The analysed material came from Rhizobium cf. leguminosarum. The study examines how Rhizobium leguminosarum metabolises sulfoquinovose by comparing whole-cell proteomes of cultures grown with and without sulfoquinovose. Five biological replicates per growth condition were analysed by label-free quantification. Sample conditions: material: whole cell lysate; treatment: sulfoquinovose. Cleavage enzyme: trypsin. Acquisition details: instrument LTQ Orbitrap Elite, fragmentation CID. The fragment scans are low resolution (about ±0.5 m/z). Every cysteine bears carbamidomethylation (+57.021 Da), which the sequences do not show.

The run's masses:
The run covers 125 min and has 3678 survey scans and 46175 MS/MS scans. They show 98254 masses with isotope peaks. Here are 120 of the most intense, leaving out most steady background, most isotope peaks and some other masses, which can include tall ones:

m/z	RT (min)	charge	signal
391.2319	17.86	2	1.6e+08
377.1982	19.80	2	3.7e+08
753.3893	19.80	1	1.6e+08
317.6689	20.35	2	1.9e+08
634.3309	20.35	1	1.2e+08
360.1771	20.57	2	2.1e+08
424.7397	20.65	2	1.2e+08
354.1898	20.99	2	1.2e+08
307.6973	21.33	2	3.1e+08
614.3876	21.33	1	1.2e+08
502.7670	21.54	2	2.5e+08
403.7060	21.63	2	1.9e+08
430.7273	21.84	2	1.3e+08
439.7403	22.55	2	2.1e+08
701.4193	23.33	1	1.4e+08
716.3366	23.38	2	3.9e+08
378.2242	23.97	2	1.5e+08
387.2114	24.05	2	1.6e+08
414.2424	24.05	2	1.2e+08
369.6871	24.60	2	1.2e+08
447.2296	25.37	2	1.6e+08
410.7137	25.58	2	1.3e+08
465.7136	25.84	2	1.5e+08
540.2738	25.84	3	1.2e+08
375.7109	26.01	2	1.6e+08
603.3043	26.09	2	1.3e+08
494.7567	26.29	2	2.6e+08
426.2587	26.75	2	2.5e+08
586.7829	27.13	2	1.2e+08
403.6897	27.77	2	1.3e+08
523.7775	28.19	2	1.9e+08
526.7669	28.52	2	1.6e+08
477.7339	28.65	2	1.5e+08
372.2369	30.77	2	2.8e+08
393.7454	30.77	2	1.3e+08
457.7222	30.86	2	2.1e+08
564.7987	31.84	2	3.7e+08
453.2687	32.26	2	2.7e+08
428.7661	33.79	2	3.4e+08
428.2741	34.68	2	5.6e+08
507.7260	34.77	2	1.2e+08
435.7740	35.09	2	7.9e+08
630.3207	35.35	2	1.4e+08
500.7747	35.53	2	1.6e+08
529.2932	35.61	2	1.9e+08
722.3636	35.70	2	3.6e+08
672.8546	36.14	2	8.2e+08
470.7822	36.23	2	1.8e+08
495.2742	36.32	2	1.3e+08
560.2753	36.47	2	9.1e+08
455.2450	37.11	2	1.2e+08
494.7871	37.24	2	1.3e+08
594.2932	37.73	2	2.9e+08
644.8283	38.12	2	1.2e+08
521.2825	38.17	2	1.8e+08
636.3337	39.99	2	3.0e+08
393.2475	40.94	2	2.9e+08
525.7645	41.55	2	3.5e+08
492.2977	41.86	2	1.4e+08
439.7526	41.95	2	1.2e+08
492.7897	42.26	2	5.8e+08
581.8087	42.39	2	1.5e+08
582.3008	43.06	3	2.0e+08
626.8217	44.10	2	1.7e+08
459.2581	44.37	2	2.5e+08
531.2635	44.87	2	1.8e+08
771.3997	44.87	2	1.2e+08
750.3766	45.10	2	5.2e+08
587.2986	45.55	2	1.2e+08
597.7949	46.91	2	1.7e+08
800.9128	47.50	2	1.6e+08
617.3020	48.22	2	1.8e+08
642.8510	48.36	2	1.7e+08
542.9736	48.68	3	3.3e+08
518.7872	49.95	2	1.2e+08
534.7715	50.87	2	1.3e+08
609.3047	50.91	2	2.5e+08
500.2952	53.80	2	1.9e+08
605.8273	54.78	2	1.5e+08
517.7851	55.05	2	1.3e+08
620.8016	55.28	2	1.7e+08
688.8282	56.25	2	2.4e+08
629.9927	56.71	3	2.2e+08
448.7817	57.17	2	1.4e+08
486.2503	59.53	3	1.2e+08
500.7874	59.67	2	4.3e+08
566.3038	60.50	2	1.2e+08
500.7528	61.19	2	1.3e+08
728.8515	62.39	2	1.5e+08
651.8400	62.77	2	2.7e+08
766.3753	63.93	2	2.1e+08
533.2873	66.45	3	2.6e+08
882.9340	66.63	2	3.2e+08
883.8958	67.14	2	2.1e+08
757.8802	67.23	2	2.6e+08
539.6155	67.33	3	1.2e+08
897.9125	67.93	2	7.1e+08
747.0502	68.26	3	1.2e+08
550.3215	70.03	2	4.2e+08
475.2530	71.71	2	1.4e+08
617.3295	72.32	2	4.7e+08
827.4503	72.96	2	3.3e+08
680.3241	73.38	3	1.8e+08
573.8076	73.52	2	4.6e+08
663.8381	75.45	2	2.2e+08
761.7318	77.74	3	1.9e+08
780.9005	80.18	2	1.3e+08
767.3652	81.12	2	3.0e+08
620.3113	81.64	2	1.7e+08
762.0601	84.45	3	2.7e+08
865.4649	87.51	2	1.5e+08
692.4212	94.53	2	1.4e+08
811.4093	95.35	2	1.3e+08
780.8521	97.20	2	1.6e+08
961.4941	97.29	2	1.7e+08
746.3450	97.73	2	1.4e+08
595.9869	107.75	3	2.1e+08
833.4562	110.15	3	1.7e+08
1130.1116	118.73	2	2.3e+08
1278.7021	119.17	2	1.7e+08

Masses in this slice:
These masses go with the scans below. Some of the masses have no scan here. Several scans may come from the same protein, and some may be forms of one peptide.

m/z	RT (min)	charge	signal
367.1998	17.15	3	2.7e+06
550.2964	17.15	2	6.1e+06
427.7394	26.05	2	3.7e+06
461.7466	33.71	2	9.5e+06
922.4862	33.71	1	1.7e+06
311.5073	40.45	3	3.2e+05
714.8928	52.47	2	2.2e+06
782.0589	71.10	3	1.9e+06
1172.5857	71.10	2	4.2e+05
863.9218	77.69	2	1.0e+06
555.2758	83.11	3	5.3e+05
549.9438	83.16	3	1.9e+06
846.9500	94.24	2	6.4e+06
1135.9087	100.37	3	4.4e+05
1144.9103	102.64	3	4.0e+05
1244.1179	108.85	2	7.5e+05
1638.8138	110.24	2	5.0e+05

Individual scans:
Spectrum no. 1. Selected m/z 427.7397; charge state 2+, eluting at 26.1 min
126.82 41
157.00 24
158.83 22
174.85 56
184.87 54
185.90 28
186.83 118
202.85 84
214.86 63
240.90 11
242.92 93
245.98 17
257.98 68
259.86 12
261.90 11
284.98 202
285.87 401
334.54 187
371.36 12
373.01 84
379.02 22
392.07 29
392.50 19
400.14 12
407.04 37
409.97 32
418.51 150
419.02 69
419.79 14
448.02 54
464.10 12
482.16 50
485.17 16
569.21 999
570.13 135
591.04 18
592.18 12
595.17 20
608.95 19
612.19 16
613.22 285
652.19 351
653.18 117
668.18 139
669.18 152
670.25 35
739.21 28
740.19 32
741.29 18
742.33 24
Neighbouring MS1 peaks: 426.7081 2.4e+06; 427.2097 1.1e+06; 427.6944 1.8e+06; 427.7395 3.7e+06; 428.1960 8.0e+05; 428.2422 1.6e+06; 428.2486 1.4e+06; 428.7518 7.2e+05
Leading candidate: GEVPVPTR
Probability: 0.40
Other possibilities: n/a
From: 3-hydroxybutyryl-CoA dehydrogenase (B5P46_29475, A0A1B1CCA4, Rhizobium leguminosarum), if the peptide is right
Fragment assignments: 174.85 is y1, 373.01 is y3, 569.21 is y5, 284.98 is y5^2, 668.18 is y6, 334.54 is y6^2, 186.83 is b2, 285.87 is b3, 482.16 is b5, 157.00 is y1-18, 158.83 is a2, 652.19 is a7, 418.51 is precursor-18^2, 570.13 is y5 M+1

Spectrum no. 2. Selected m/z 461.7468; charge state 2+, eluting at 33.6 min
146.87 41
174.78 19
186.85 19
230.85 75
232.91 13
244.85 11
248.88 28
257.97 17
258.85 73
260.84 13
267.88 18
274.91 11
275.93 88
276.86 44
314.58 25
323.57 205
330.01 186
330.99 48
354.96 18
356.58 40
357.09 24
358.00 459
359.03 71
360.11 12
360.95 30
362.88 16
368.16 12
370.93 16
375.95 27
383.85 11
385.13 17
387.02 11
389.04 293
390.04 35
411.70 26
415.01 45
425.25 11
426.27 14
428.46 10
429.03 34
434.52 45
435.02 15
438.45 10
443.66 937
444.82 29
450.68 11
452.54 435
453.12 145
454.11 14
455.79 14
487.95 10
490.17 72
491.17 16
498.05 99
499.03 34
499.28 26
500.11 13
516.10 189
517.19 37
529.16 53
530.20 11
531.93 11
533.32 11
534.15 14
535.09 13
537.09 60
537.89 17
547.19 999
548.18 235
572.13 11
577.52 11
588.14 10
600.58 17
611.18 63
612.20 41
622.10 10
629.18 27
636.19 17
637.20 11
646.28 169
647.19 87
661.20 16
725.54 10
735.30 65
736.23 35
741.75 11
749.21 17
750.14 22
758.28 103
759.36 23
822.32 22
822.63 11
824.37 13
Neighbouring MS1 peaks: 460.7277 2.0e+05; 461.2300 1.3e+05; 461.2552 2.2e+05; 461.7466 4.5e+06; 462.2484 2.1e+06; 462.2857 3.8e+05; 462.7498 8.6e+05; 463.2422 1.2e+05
Leading candidate: EFVGTLEK
Probability: 0.99
Other possibilities: n/a
From: 3-hydroxybutyryl-CoA dehydrogenase (B5P46_29475, A0A1B1CCA4, Rhizobium leguminosarum)
Fragment assignments: 146.87 is y1, 275.93 is y2, 389.04 is y3, 490.17 is y4, 547.19 is y5, 646.28 is y6, 323.57 is y6^2, 375.95 is b3, 529.16 is y5-18, 358.00 is b3-18, 415.01 is b4-18, 516.10 is b5-18, 758.28 is b7-18, 452.54 is precursor-18^2, 390.04 is y3 M+1, 491.17 is y4 M+1, 517.19 is b5-18 M+1, 548.18 is y5 M+1, 759.36 is b7-18 M+1

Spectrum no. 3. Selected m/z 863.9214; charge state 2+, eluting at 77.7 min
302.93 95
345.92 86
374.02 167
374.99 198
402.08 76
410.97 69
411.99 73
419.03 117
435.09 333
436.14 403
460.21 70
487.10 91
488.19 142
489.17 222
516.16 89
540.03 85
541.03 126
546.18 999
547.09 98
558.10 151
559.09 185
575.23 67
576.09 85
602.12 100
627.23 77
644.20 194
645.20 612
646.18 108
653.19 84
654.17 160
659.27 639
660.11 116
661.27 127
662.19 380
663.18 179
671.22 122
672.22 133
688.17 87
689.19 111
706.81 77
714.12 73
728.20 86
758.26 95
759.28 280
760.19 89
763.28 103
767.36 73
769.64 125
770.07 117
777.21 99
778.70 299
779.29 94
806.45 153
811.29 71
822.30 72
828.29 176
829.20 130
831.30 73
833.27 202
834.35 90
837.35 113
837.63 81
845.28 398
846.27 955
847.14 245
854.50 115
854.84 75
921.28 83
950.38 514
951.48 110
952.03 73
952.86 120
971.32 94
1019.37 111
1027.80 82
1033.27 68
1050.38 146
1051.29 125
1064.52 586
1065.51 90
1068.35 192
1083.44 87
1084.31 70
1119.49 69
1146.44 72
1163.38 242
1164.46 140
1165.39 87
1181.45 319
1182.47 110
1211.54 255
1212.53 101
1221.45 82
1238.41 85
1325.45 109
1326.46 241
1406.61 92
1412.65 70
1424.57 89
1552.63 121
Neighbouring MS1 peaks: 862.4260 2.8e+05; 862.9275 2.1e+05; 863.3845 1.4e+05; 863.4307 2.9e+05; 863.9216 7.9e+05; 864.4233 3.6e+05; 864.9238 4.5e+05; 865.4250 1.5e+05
Leading candidate: GITEDFNSGFLGSVQR
Probability: 0.99
Other possibilities: n/a
From: Nucleoside triphosphate pyrophosphohydrolase (A4A59_23720, A0A154IGY0, Rhizobium leguminosarum)
Fragment assignments: 302.93 is y2, 402.08 is y3, 489.17 is y4, 546.18 is y5, 659.27 is y6, 806.45 is y7, 950.38 is y9, 1064.52 is y10, 1211.54 is y11, 1326.46 is y12, 728.20 is y13^2, 516.16 is b5, 663.18 is b6, 777.21 is b7, 921.28 is b9, 1068.35 is b10, 1181.45 is b11, 1238.41 is b12, 1325.45 is b13, 1424.57 is b14, 1552.63 is b15, 645.20 is b6-18, 759.28 is b7-18, 846.27 is b8-18, 1050.38 is b10-18, 1163.38 is b11-18, 1221.45 is b12-17, 1406.61 is b14-18, 488.19 is a5, 854.84 is precursor-18^2, 547.09 is y5 M+1, 646.18 is b6-18 M+1, 660.11 is y6 M+1, 847.14 is b8-18 M+1, 951.48 is y9 M+1, 1065.51 is y10 M+1, 1182.47 is b11 M+1, 1212.53 is y11 M+1

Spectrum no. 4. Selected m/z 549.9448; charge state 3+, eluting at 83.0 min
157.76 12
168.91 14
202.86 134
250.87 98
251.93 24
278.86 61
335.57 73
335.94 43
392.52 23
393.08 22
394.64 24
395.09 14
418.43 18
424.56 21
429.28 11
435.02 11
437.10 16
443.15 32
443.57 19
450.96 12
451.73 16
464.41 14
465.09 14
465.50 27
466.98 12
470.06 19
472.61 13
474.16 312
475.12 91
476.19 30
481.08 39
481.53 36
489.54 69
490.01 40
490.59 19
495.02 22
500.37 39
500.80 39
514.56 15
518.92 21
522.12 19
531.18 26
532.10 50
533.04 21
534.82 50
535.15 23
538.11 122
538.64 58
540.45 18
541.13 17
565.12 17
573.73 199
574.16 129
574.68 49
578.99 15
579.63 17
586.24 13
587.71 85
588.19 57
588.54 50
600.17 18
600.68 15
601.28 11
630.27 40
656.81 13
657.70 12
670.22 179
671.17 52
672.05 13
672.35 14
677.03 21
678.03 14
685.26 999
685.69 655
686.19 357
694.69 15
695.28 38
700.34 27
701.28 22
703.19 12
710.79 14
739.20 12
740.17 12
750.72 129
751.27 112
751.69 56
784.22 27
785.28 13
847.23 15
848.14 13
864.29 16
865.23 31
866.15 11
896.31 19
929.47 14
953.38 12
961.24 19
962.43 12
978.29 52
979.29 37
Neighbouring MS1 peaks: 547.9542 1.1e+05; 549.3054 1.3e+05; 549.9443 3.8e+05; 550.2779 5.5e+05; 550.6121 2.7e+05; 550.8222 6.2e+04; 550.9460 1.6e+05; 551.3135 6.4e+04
Leading candidate: FMGIHFMNPVPVMK
Probability: 0.99
Other possibilities: n/a
From: 3-hydroxybutyryl-CoA dehydrogenase (B5P46_29475, A0A1B1CCA4, Rhizobium leguminosarum)
Fragment assignments: 474.16 is y4, 670.22 is y6, 784.22 is y7, 685.26 is y12^2, 750.72 is y13^2, 278.86 is b2, 335.94 is b3, 978.29 is b8, 538.11 is b9^2, 587.71 is b10^2, 250.87 is a2, 475.12 is y4 M+1, 671.17 is y6 M+1, 785.28 is y7 M+1, 979.29 is b8 M+1

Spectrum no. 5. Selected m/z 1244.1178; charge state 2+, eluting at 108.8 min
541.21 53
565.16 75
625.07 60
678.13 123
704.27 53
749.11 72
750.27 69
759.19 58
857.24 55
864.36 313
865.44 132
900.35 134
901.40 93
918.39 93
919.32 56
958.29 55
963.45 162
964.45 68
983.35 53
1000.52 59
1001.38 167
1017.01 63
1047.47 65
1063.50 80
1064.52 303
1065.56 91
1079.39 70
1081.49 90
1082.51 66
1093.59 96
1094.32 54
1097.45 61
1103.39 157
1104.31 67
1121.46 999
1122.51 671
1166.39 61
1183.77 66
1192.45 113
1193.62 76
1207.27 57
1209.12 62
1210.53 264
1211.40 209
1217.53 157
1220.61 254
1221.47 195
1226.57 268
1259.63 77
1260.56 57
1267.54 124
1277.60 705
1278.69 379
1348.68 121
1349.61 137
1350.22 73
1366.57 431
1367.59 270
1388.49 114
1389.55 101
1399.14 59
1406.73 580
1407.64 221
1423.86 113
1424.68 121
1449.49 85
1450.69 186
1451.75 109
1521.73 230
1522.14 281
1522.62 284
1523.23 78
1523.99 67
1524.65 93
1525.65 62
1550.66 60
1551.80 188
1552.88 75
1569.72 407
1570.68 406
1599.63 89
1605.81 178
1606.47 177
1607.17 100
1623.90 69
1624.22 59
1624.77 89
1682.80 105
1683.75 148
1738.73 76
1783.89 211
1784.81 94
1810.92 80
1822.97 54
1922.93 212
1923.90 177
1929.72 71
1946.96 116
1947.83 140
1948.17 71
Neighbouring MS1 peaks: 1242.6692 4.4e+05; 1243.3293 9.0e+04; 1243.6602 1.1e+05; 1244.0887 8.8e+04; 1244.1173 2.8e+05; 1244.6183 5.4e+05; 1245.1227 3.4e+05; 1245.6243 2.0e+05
Leading candidate: INEAIYTLYEGVGTVDAIDTAMK
Probability: 0.99
Other possibilities: n/a
From: 3-hydroxybutyryl-CoA dehydrogenase (B5P46_29475, A0A1B1CCA4, Rhizobium leguminosarum)
Fragment assignments: 565.16 is y5, 864.36 is y8, 963.45 is y9, 1064.52 is y10, 1121.46 is y11, 1220.61 is y12, 1277.60 is y13, 1406.73 is y14, 1569.72 is y15, 1682.80 is y16, 1783.89 is y17, 1946.96 is y18, 541.21 is b5, 704.27 is b6, 918.39 is b8, 1081.49 is b9, 1210.53 is b10, 1267.54 is b11, 1366.57 is b12, 1524.65 is b14, 1623.90 is b15, 1738.73 is b16, 1922.93 is b18, 1047.47 is y10-17, 1259.63 is y13-18, 1063.50 is b9-18, 1348.68 is b12-18, 1349.61 is b12-17, 1605.81 is b15-18, 865.44 is y8 M+1, 919.32 is b8 M+1, 964.45 is y9 M+1, 1065.56 is y10 M+1, 1082.51 is b9 M+1, 1122.51 is y11 M+1, 1211.40 is b10 M+1, 1221.47 is y12 M+1, 1278.69 is y13 M+1, 1367.59 is b12 M+1, 1407.64 is y14 M+1, 1525.65 is b14 M+1, 1570.68 is y15 M+1, 1784.81 is y17 M+1, 1923.90 is b18 M+1, 1947.83 is y18 M+1

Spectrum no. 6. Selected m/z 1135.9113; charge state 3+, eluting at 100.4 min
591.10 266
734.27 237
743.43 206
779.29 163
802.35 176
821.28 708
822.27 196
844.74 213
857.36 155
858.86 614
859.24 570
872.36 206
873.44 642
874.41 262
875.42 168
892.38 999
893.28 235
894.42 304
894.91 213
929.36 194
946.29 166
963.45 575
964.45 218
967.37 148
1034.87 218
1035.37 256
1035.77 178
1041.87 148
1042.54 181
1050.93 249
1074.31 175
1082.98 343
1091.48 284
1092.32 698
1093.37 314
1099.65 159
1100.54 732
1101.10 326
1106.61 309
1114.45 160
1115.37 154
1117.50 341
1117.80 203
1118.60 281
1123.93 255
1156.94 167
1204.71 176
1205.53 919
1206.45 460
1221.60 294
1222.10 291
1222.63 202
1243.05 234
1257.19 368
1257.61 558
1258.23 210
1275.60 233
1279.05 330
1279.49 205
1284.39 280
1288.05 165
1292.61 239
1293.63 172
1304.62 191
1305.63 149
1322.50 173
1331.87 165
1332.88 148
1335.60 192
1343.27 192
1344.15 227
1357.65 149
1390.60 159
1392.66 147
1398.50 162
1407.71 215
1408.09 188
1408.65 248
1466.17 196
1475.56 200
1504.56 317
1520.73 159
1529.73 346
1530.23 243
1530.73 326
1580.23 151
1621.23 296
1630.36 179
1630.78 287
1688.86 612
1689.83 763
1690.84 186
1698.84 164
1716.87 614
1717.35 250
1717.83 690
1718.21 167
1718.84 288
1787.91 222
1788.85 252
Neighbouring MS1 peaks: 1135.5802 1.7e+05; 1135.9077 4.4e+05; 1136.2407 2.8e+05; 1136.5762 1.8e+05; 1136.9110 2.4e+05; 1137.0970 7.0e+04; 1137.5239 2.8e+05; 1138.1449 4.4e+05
Leading candidate: KSTLSLISGSSDVNDLAPSDLVIEAATEDETVK isolated at M+1
Probability: 0.99
Other possibilities: n/a
From: 3-hydroxybutyryl-CoA dehydrogenase (B5P46_29475, A0A1B1CCA4, Rhizobium leguminosarum)
Fragment assignments: 591.10 is y5, 821.28 is y7, 892.38 is y8, 963.45 is y9, 1092.32 is y10, 1205.53 is y11, 1304.62 is y12, 1716.87 is y16, 858.86 is y16^2, 1787.91 is y17, 894.42 is y17^2, 1288.05 is y25^2, 1331.87 is y26^2, 743.43 is b7, 1275.60 is b13, 1504.56 is b15, 1688.86 is b17, 1050.93 is b21^2, 1100.54 is b22^2, 1221.60 is b24^2, 1257.19 is b25^2, 1292.61 is b26^2, 1343.27 is b27^2, 1407.71 is b28^2, 1529.73 is b30^2, 1580.23 is b31^2, 1520.73 is b30-18^2, 822.27 is y7 M+1, 893.28 is y8 M+1, 964.45 is y9 M+1, 1093.37 is y10 M+1, 1206.45 is y11 M+1, 1305.63 is y12 M+1, 1689.83 is b17 M+1, 1788.85 is y17 M+1

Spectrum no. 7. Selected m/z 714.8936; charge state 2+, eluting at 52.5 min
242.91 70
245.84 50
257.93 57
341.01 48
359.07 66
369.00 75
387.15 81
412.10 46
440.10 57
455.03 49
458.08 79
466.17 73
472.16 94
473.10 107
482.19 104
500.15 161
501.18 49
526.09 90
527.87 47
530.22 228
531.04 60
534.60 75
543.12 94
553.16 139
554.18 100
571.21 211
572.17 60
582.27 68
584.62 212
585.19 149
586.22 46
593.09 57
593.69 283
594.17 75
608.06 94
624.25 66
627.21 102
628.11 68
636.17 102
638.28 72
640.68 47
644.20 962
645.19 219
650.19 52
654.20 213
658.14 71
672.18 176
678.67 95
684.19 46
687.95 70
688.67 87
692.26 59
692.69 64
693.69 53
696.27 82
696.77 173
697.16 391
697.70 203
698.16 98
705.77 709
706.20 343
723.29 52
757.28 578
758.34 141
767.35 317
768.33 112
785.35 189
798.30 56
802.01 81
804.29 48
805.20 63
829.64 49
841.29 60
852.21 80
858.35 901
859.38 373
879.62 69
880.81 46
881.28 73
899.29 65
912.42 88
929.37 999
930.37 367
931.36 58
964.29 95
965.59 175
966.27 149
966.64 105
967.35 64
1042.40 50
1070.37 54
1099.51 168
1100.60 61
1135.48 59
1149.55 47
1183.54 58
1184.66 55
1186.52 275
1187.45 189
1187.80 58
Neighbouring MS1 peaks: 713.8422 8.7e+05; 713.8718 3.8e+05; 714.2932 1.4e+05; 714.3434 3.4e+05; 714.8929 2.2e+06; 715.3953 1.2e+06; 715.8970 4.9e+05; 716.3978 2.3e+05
Leading candidate: IESGLATINGNLAR
Probability: 0.99
Other possibilities: n/a
From: 3-hydroxybutyryl-CoA dehydrogenase (B5P46_29475, A0A1B1CCA4, Rhizobium leguminosarum)
Fragment assignments: 473.10 is y4, 530.22 is y5, 644.20 is y6, 757.28 is y7, 858.35 is y8, 929.37 is y9, 1099.51 is y11, 1186.52 is y12, 593.69 is y12^2, 387.15 is b4, 500.15 is b5, 571.21 is b6, 672.18 is b7, 785.35 is b8, 899.29 is b9, 1070.37 is b11, 1183.54 is b12, 627.21 is y6-17, 841.29 is y8-17, 912.42 is y9-17, 369.00 is b4-18, 482.19 is b5-18, 553.16 is b6-18, 654.20 is b7-18, 767.35 is b8-18, 881.28 is b9-18, 472.16 is a5, 543.12 is a6, 705.77 is precursor-18^2, 501.18 is b5 M+1, 531.04 is y5 M+1, 572.17 is b6 M+1, 645.19 is y6 M+1, 758.34 is y7 M+1, 768.33 is b8-18 M+1, 859.38 is y8 M+1, 930.37 is y9 M+1, 1100.60 is y11 M+1, 1184.66 is b12 M+1, 1187.45 is y12 M+1

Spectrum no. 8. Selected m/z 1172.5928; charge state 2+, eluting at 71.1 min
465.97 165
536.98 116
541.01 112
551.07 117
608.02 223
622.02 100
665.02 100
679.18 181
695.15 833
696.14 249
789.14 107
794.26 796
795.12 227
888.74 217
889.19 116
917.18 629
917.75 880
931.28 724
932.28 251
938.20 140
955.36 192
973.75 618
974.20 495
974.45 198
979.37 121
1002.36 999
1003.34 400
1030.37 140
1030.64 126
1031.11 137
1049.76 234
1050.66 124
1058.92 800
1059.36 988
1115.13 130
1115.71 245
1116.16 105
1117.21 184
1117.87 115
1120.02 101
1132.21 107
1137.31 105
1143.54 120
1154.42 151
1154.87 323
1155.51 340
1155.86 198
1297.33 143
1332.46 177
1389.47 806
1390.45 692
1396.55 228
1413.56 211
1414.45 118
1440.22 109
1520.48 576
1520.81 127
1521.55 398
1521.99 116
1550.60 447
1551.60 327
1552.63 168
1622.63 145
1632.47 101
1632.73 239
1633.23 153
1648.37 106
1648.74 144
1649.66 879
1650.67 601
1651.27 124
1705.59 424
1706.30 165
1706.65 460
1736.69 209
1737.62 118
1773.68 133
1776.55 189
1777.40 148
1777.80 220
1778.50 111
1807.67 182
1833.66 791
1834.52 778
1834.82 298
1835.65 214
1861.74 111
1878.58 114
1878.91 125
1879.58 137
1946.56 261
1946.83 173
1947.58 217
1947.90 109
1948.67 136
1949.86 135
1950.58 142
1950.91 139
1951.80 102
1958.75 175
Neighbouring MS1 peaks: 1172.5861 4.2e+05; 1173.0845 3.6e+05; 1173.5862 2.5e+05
Leading candidate: NIGIIGAGQMGCGIAHVSAAAGYR
Probability: 0.90
Other possibilities: n/a
From: 3-hydroxybutyryl-CoA dehydrogenase (B5P46_29475, A0A1B1CCA4, Rhizobium leguminosarum)
Fragment assignments: 465.97 is y4, 536.98 is y5, 608.02 is y6, 695.15 is y7, 794.26 is y8, 931.28 is y9, 1002.36 is y10, 1332.46 is y13, 1389.47 is y14, 1520.48 is y15, 1648.74 is y16, 1705.59 is y17, 1776.55 is y18, 888.74 is y18^2, 1833.66 is y19, 917.75 is y19^2, 1946.83 is y20, 973.75 is y20^2, 1030.37 is y21^2, 1059.36 is y22^2, 955.36 is b10, 1413.56 is b15, 1550.60 is b16, 1649.66 is b17, 1736.69 is b18, 1807.67 is b19, 1878.91 is b20, 551.07 is b6-17, 679.18 is b8-17, 1396.55 is b15-17, 1861.74 is b20-17, 1154.42 is b12-18 or y12-18, 795.12 is y8 M+1, 932.28 is y9 M+1, 1003.34 is y10 M+1, 1390.45 is y14 M+1, 1414.45 is b15 M+1, 1551.60 is b16 M+1, 1650.67 is b17 M+1, 1737.62 is b18 M+1, 1777.40 is y18 M+1, 1834.52 is y19 M+1

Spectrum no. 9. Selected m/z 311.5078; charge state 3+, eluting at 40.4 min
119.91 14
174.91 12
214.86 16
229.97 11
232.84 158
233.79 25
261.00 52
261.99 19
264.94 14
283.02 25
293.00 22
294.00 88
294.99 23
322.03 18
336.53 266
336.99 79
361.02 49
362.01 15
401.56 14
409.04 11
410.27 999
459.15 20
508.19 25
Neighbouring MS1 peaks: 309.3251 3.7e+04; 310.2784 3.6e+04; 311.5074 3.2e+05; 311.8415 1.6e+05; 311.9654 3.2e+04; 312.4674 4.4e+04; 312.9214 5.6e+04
Leading candidate: IFNVHFR
Probability: 0.85
Other possibilities: n/a
From: mannonate dehydratase (A4A59_23905, A0A154IET5, Rhizobium leguminosarum)
Fragment assignments: 459.15 is y3, 336.53 is y5^2, 410.27 is y6^2, 261.00 is b2, 232.84 is a2

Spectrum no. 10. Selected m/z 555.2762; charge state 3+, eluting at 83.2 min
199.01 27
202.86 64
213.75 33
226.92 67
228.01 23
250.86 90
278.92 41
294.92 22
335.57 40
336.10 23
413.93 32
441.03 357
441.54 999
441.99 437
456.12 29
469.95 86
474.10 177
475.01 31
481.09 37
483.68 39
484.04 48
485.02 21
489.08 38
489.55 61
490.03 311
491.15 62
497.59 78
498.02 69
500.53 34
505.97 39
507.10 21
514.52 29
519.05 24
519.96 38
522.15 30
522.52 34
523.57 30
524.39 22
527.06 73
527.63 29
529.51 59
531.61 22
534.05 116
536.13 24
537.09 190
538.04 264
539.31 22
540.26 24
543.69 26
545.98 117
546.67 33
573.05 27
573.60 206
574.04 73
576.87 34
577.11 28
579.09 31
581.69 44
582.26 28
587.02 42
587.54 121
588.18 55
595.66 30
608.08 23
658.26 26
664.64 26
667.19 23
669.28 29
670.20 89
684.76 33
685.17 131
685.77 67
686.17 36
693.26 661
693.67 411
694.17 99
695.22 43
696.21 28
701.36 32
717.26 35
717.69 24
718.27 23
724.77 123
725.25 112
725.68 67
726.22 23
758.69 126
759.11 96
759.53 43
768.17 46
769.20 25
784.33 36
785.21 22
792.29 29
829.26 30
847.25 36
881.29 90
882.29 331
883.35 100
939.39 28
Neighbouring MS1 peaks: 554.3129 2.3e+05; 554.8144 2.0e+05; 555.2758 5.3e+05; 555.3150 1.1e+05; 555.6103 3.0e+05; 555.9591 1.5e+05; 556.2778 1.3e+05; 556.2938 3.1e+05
Relative to scan 4, the neutral mass is about 15.99 Da heavier. Recurring here: scan 4's b2, b3, y4, y6 and y7. Shifted by that mass, divided by the ion's charge: scan 4's b9^2 to 545.98, y12^2 to 693.26, y13^2 to 758.69.
Leading candidate: FMGIHFM[Oxidation]NPVPVMK
Probability: 0.99
Other possibilities: n/a
From: 3-hydroxybutyryl-CoA dehydrogenase (B5P46_29475, A0A1B1CCA4, Rhizobium leguminosarum)
Fragment assignments: 474.10 is y4, 670.20 is y6, 784.33 is y7, 693.26 is y12^2, 758.69 is y13^2, 278.92 is b2, 336.10 is b3, 441.03 is b7^2, 545.98 is b9^2, 537.09 is b9-18^2, 250.86 is a2, 475.01 is y4 M+1, 785.21 is y7 M+1

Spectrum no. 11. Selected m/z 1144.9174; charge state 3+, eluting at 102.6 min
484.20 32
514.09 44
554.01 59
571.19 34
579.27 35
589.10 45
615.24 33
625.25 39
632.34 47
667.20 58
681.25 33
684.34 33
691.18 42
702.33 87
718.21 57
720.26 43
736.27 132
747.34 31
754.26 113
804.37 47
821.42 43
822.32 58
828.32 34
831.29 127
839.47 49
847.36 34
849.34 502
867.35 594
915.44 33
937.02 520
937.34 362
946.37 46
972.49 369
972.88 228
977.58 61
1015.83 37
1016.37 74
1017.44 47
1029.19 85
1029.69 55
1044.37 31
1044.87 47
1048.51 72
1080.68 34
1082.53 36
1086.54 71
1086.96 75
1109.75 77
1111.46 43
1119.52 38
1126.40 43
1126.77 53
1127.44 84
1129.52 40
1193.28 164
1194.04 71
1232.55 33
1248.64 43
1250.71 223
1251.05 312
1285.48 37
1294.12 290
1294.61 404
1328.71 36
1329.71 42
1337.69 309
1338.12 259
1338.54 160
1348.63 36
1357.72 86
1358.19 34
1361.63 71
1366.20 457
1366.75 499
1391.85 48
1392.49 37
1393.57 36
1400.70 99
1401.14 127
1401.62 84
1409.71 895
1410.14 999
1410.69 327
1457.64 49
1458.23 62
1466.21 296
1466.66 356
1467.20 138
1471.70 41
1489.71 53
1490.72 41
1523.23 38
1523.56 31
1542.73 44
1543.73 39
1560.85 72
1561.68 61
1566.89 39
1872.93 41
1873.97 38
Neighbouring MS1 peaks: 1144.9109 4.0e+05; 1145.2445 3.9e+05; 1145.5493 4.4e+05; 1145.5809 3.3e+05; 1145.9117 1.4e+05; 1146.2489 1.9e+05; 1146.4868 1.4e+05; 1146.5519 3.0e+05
Leading candidate: STLSLISGSSDVNDLAPSDLVIEAATEDETVKR
Probability: 0.90
Other possibilities: n/a
From: 3-hydroxybutyryl-CoA dehydrogenase (B5P46_29475, A0A1B1CCA4, Rhizobium leguminosarum)
Fragment assignments: 632.34 is y5, 747.34 is y6, 977.58 is y8, 1119.52 is y10, 1248.64 is y11, 1361.63 is y12, 1872.93 is y17, 937.02 is y17^2, 972.49 is y18^2, 1029.19 is y19^2, 1086.54 is y20^2, 1251.05 is y23^2, 1294.61 is y24^2, 1337.69 is y25^2, 1366.20 is y26^2, 1410.14 is y27^2, 1466.66 is y28^2, 702.33 is b7, 1489.71 is b15, 1560.85 is b16, 1400.70 is y27-18^2, 915.44 is b10-18, 1129.52 is b12-18, 1471.70 is b15-18, 1193.28 is y22^2 or b24^2, 1490.72 is b15 M+1, 1561.68 is b16 M+1, 1873.97 is y17 M+1

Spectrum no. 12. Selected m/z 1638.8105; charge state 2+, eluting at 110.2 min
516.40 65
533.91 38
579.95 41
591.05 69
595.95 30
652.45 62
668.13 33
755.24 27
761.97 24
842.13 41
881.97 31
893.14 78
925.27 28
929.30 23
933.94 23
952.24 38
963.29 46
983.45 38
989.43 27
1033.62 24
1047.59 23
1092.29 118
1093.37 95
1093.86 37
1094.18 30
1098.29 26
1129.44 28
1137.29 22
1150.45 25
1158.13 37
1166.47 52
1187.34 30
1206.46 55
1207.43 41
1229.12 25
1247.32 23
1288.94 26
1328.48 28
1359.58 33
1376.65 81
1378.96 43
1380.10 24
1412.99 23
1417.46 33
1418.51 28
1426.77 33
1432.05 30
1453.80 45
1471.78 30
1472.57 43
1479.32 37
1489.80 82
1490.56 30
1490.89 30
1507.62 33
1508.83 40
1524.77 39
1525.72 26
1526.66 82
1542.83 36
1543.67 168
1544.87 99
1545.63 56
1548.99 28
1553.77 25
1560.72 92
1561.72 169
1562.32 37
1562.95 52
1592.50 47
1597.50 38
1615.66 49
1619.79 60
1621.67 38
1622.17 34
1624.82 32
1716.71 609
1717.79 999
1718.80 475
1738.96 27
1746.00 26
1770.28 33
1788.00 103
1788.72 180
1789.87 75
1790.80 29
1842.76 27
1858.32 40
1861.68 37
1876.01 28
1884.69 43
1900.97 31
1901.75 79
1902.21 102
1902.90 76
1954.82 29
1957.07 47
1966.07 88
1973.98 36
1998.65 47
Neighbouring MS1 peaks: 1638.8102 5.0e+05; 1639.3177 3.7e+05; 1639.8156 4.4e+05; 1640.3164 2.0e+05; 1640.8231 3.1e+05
Relative to scan 11, the neutral mass is about 156.12 Da lighter. The peaks in common include scan 11's b15 and b16. Shifted by that mass: scan 11's y10 to 963.29 (y9 here), y11 to 1092.29 (y10 here), y17 to 1716.71 (y16 here).
Leading candidate: STLSLISGSSDVNDLAPSDLVIEAATEDETVK
Probability: 0.90
Other possibilities: n/a
From: 3-hydroxybutyryl-CoA dehydrogenase (B5P46_29475, A0A1B1CCA4, Rhizobium leguminosarum)
Fragment assignments: 963.29 is y9, 1092.29 is y10, 1619.79 is y15, 1716.71 is y16, 1788.00 is y17, 1900.97 is y18, 1376.65 is b14, 1489.80 is b15, 1560.72 is b16, 1129.44 is b12-18, 1359.58 is b14-17, 1471.78 is b15-18, 1472.57 is b15-17, 1542.83 is b16-18, 1543.67 is b16-17, 1842.76 is b19-17, 1093.37 is y10 M+1, 1544.87 is b16-17 M+1

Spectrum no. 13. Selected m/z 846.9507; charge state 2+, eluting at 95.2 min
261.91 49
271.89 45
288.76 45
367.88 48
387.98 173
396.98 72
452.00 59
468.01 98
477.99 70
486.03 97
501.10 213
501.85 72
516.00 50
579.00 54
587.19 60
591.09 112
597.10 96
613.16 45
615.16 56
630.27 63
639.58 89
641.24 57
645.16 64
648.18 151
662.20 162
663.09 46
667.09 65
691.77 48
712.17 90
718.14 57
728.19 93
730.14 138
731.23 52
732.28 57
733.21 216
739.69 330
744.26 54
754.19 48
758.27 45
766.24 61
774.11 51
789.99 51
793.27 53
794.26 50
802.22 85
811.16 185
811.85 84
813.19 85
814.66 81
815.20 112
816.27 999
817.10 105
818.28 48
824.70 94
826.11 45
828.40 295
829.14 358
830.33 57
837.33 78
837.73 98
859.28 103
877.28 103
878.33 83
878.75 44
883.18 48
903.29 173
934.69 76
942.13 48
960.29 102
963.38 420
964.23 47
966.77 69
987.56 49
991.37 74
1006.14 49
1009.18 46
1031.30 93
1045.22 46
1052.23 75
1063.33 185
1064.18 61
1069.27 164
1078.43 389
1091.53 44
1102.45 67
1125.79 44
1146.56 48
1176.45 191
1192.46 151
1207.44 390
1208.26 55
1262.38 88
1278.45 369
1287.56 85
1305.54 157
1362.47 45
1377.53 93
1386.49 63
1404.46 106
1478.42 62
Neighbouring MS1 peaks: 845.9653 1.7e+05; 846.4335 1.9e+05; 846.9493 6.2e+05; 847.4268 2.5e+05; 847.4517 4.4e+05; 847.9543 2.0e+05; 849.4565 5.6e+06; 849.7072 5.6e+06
Leading candidate: TITVAEDFPAFIVNR
Probability: 0.99
Other possibilities: n/a
From: 3-hydroxybutyryl-CoA dehydrogenase (B5P46_29475, A0A1B1CCA4, Rhizobium leguminosarum)
Fragment assignments: 387.98 is y3, 501.10 is y4, 648.18 is y5, 816.27 is y7, 963.38 is y8, 1078.43 is y9, 1207.44 is y10, 1278.45 is y11, 639.58 is y11^2, 1377.53 is y12, 739.69 is y13^2, 486.03 is b5, 615.16 is b6, 730.14 is b7, 877.28 is b8, 1045.22 is b10, 1192.46 is b11, 1305.54 is b12, 1404.46 is b13, 271.89 is y2-17, 630.27 is y5-18, 396.98 is b4-18, 468.01 is b5-18, 597.10 is b6-18, 712.17 is b7-18, 859.28 is b8-18, 1287.56 is b12-18, 1386.49 is b13-18, 587.19 is a6, 837.73 is precursor-18^2, 731.23 is b7 M+1, 817.10 is y7 M+1, 964.23 is y8 M+1, 1208.26 is y10 M+1

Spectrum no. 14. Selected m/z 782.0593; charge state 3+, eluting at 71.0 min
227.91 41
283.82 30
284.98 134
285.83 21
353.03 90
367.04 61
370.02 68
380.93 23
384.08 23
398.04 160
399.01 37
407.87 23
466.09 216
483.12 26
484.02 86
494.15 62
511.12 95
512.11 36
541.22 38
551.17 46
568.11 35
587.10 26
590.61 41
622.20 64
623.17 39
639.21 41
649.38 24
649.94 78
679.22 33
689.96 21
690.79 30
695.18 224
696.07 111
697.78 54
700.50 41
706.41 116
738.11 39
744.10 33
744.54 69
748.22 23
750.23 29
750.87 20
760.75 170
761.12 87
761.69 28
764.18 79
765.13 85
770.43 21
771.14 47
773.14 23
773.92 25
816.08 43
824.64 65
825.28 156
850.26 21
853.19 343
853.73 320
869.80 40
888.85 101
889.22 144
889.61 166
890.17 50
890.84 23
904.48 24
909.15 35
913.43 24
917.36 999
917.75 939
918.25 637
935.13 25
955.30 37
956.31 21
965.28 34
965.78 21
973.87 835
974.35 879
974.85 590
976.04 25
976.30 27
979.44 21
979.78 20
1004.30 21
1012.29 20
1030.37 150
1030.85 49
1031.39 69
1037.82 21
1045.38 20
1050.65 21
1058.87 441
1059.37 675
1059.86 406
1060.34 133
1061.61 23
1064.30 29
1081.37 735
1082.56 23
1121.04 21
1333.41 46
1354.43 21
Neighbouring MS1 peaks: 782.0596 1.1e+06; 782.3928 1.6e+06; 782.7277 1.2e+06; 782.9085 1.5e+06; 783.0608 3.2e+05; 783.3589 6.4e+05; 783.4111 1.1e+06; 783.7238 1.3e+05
The same neutral mass as scan 8, at another charge and at about the same time. The peaks in common include that scan's b10, y4, y7, y18^2, y19^2, y21^2 and y22^2.
Leading candidate: NIGIIGAGQMGCGIAHVSAAAGYR
Probability: 0.99
Other possibilities: n/a
From: 3-hydroxybutyryl-CoA dehydrogenase (B5P46_29475, A0A1B1CCA4, Rhizobium leguminosarum)
Fragment assignments: 466.09 is y4, 695.18 is y7, 760.75 is y15^2, 853.19 is y17^2, 889.22 is y18^2, 917.36 is y19^2, 974.35 is y20^2, 1030.37 is y21^2, 1059.37 is y22^2, 706.41 is y22^3, 227.91 is b2, 284.98 is b3, 398.04 is b4, 511.12 is b5, 568.11 is b6, 639.21 is b7, 955.30 is b10, 1012.29 is b11, 904.48 is b19^2, 494.15 is b5-17, 551.17 is b6-17, 622.20 is b7-17, 679.22 is b8-17, 825.28 is b17^2 or y16^2, 399.01 is b4 M+1, 512.11 is b5 M+1, 696.07 is y7 M+1, 956.31 is b10 M+1

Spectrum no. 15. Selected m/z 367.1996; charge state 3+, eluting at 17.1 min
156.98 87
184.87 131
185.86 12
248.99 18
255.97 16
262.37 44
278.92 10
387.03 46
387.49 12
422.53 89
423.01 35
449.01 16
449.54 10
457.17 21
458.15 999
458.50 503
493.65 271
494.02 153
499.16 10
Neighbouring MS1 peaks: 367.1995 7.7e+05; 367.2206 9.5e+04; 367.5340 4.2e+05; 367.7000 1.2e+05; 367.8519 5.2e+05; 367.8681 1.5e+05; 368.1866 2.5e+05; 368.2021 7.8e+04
Leading candidate: LAAATDRPER
Probability: 0.99
Other possibilities: n/a
From: 3-hydroxybutyryl-CoA dehydrogenase (B5P46_29475, A0A1B1CCA4, Rhizobium leguminosarum)
Fragment assignments: 387.03 is y6^2, 422.53 is y7^2, 458.15 is y8^2, 493.65 is y9^2, 156.98 is y1-18 or a2

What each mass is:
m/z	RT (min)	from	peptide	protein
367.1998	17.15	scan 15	LAAATDRPER	3-hydroxybutyryl-CoA dehydrogenase (A0A1B1CCA4)
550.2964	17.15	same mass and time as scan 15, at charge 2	LAAATDRPER	3-hydroxybutyryl-CoA dehydrogenase (A0A1B1CCA4)
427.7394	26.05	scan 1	GEVPVPTR (only a guess)	3-hydroxybutyryl-CoA dehydrogenase (A0A1B1CCA4), if the peptide is right
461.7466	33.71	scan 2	EFVGTLEK	3-hydroxybutyryl-CoA dehydrogenase (A0A1B1CCA4)
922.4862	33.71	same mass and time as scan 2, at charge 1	EFVGTLEK	3-hydroxybutyryl-CoA dehydrogenase (A0A1B1CCA4)
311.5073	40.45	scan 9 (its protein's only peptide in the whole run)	IFNVHFR	mannonate dehydratase (A0A154IET5) (rests on one peptide)
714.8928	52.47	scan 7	IESGLATINGNLAR	3-hydroxybutyryl-CoA dehydrogenase (A0A1B1CCA4)
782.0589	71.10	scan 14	NIGIIGAGQMGCGIAHVSAAAGYR	3-hydroxybutyryl-CoA dehydrogenase (A0A1B1CCA4)
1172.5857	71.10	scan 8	NIGIIGAGQMGCGIAHVSAAAGYR	3-hydroxybutyryl-CoA dehydrogenase (A0A1B1CCA4)
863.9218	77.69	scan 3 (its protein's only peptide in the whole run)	GITEDFNSGFLGSVQR	Nucleoside triphosphate pyrophosphohydrolase (A0A154IGY0) (rests on one peptide)
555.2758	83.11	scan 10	FMGIHFM[Oxidation]NPVPVMK	3-hydroxybutyryl-CoA dehydrogenase (A0A1B1CCA4)
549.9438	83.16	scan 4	FMGIHFMNPVPVMK	3-hydroxybutyryl-CoA dehydrogenase (A0A1B1CCA4)
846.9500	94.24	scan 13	TITVAEDFPAFIVNR	3-hydroxybutyryl-CoA dehydrogenase (A0A1B1CCA4)
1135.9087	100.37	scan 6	KSTLSLISGSSDVNDLAPSDLVIEAATEDETVK isolated at M+1	3-hydroxybutyryl-CoA dehydrogenase (A0A1B1CCA4)
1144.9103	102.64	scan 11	STLSLISGSSDVNDLAPSDLVIEAATEDETVKR	3-hydroxybutyryl-CoA dehydrogenase (A0A1B1CCA4)
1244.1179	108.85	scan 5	INEAIYTLYEGVGTVDAIDTAMK	3-hydroxybutyryl-CoA dehydrogenase (A0A1B1CCA4)
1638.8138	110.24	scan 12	STLSLISGSSDVNDLAPSDLVIEAATEDETVK	3-hydroxybutyryl-CoA dehydrogenase (A0A1B1CCA4)

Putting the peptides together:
- Scans 2, 4, 5, 6, 7, 8, 10, 11, 12, 13, 14 and 15: 10 peptides of 3-hydroxybutyryl-CoA dehydrogenase (B5P46_29475, A0A1B1CCA4, Rhizobium leguminosarum). These scans cover residues 7-30, 41-54, 67-100, 128-151, 171-193 and 199-221 of its 293 residues. Scan 1 may belong here too.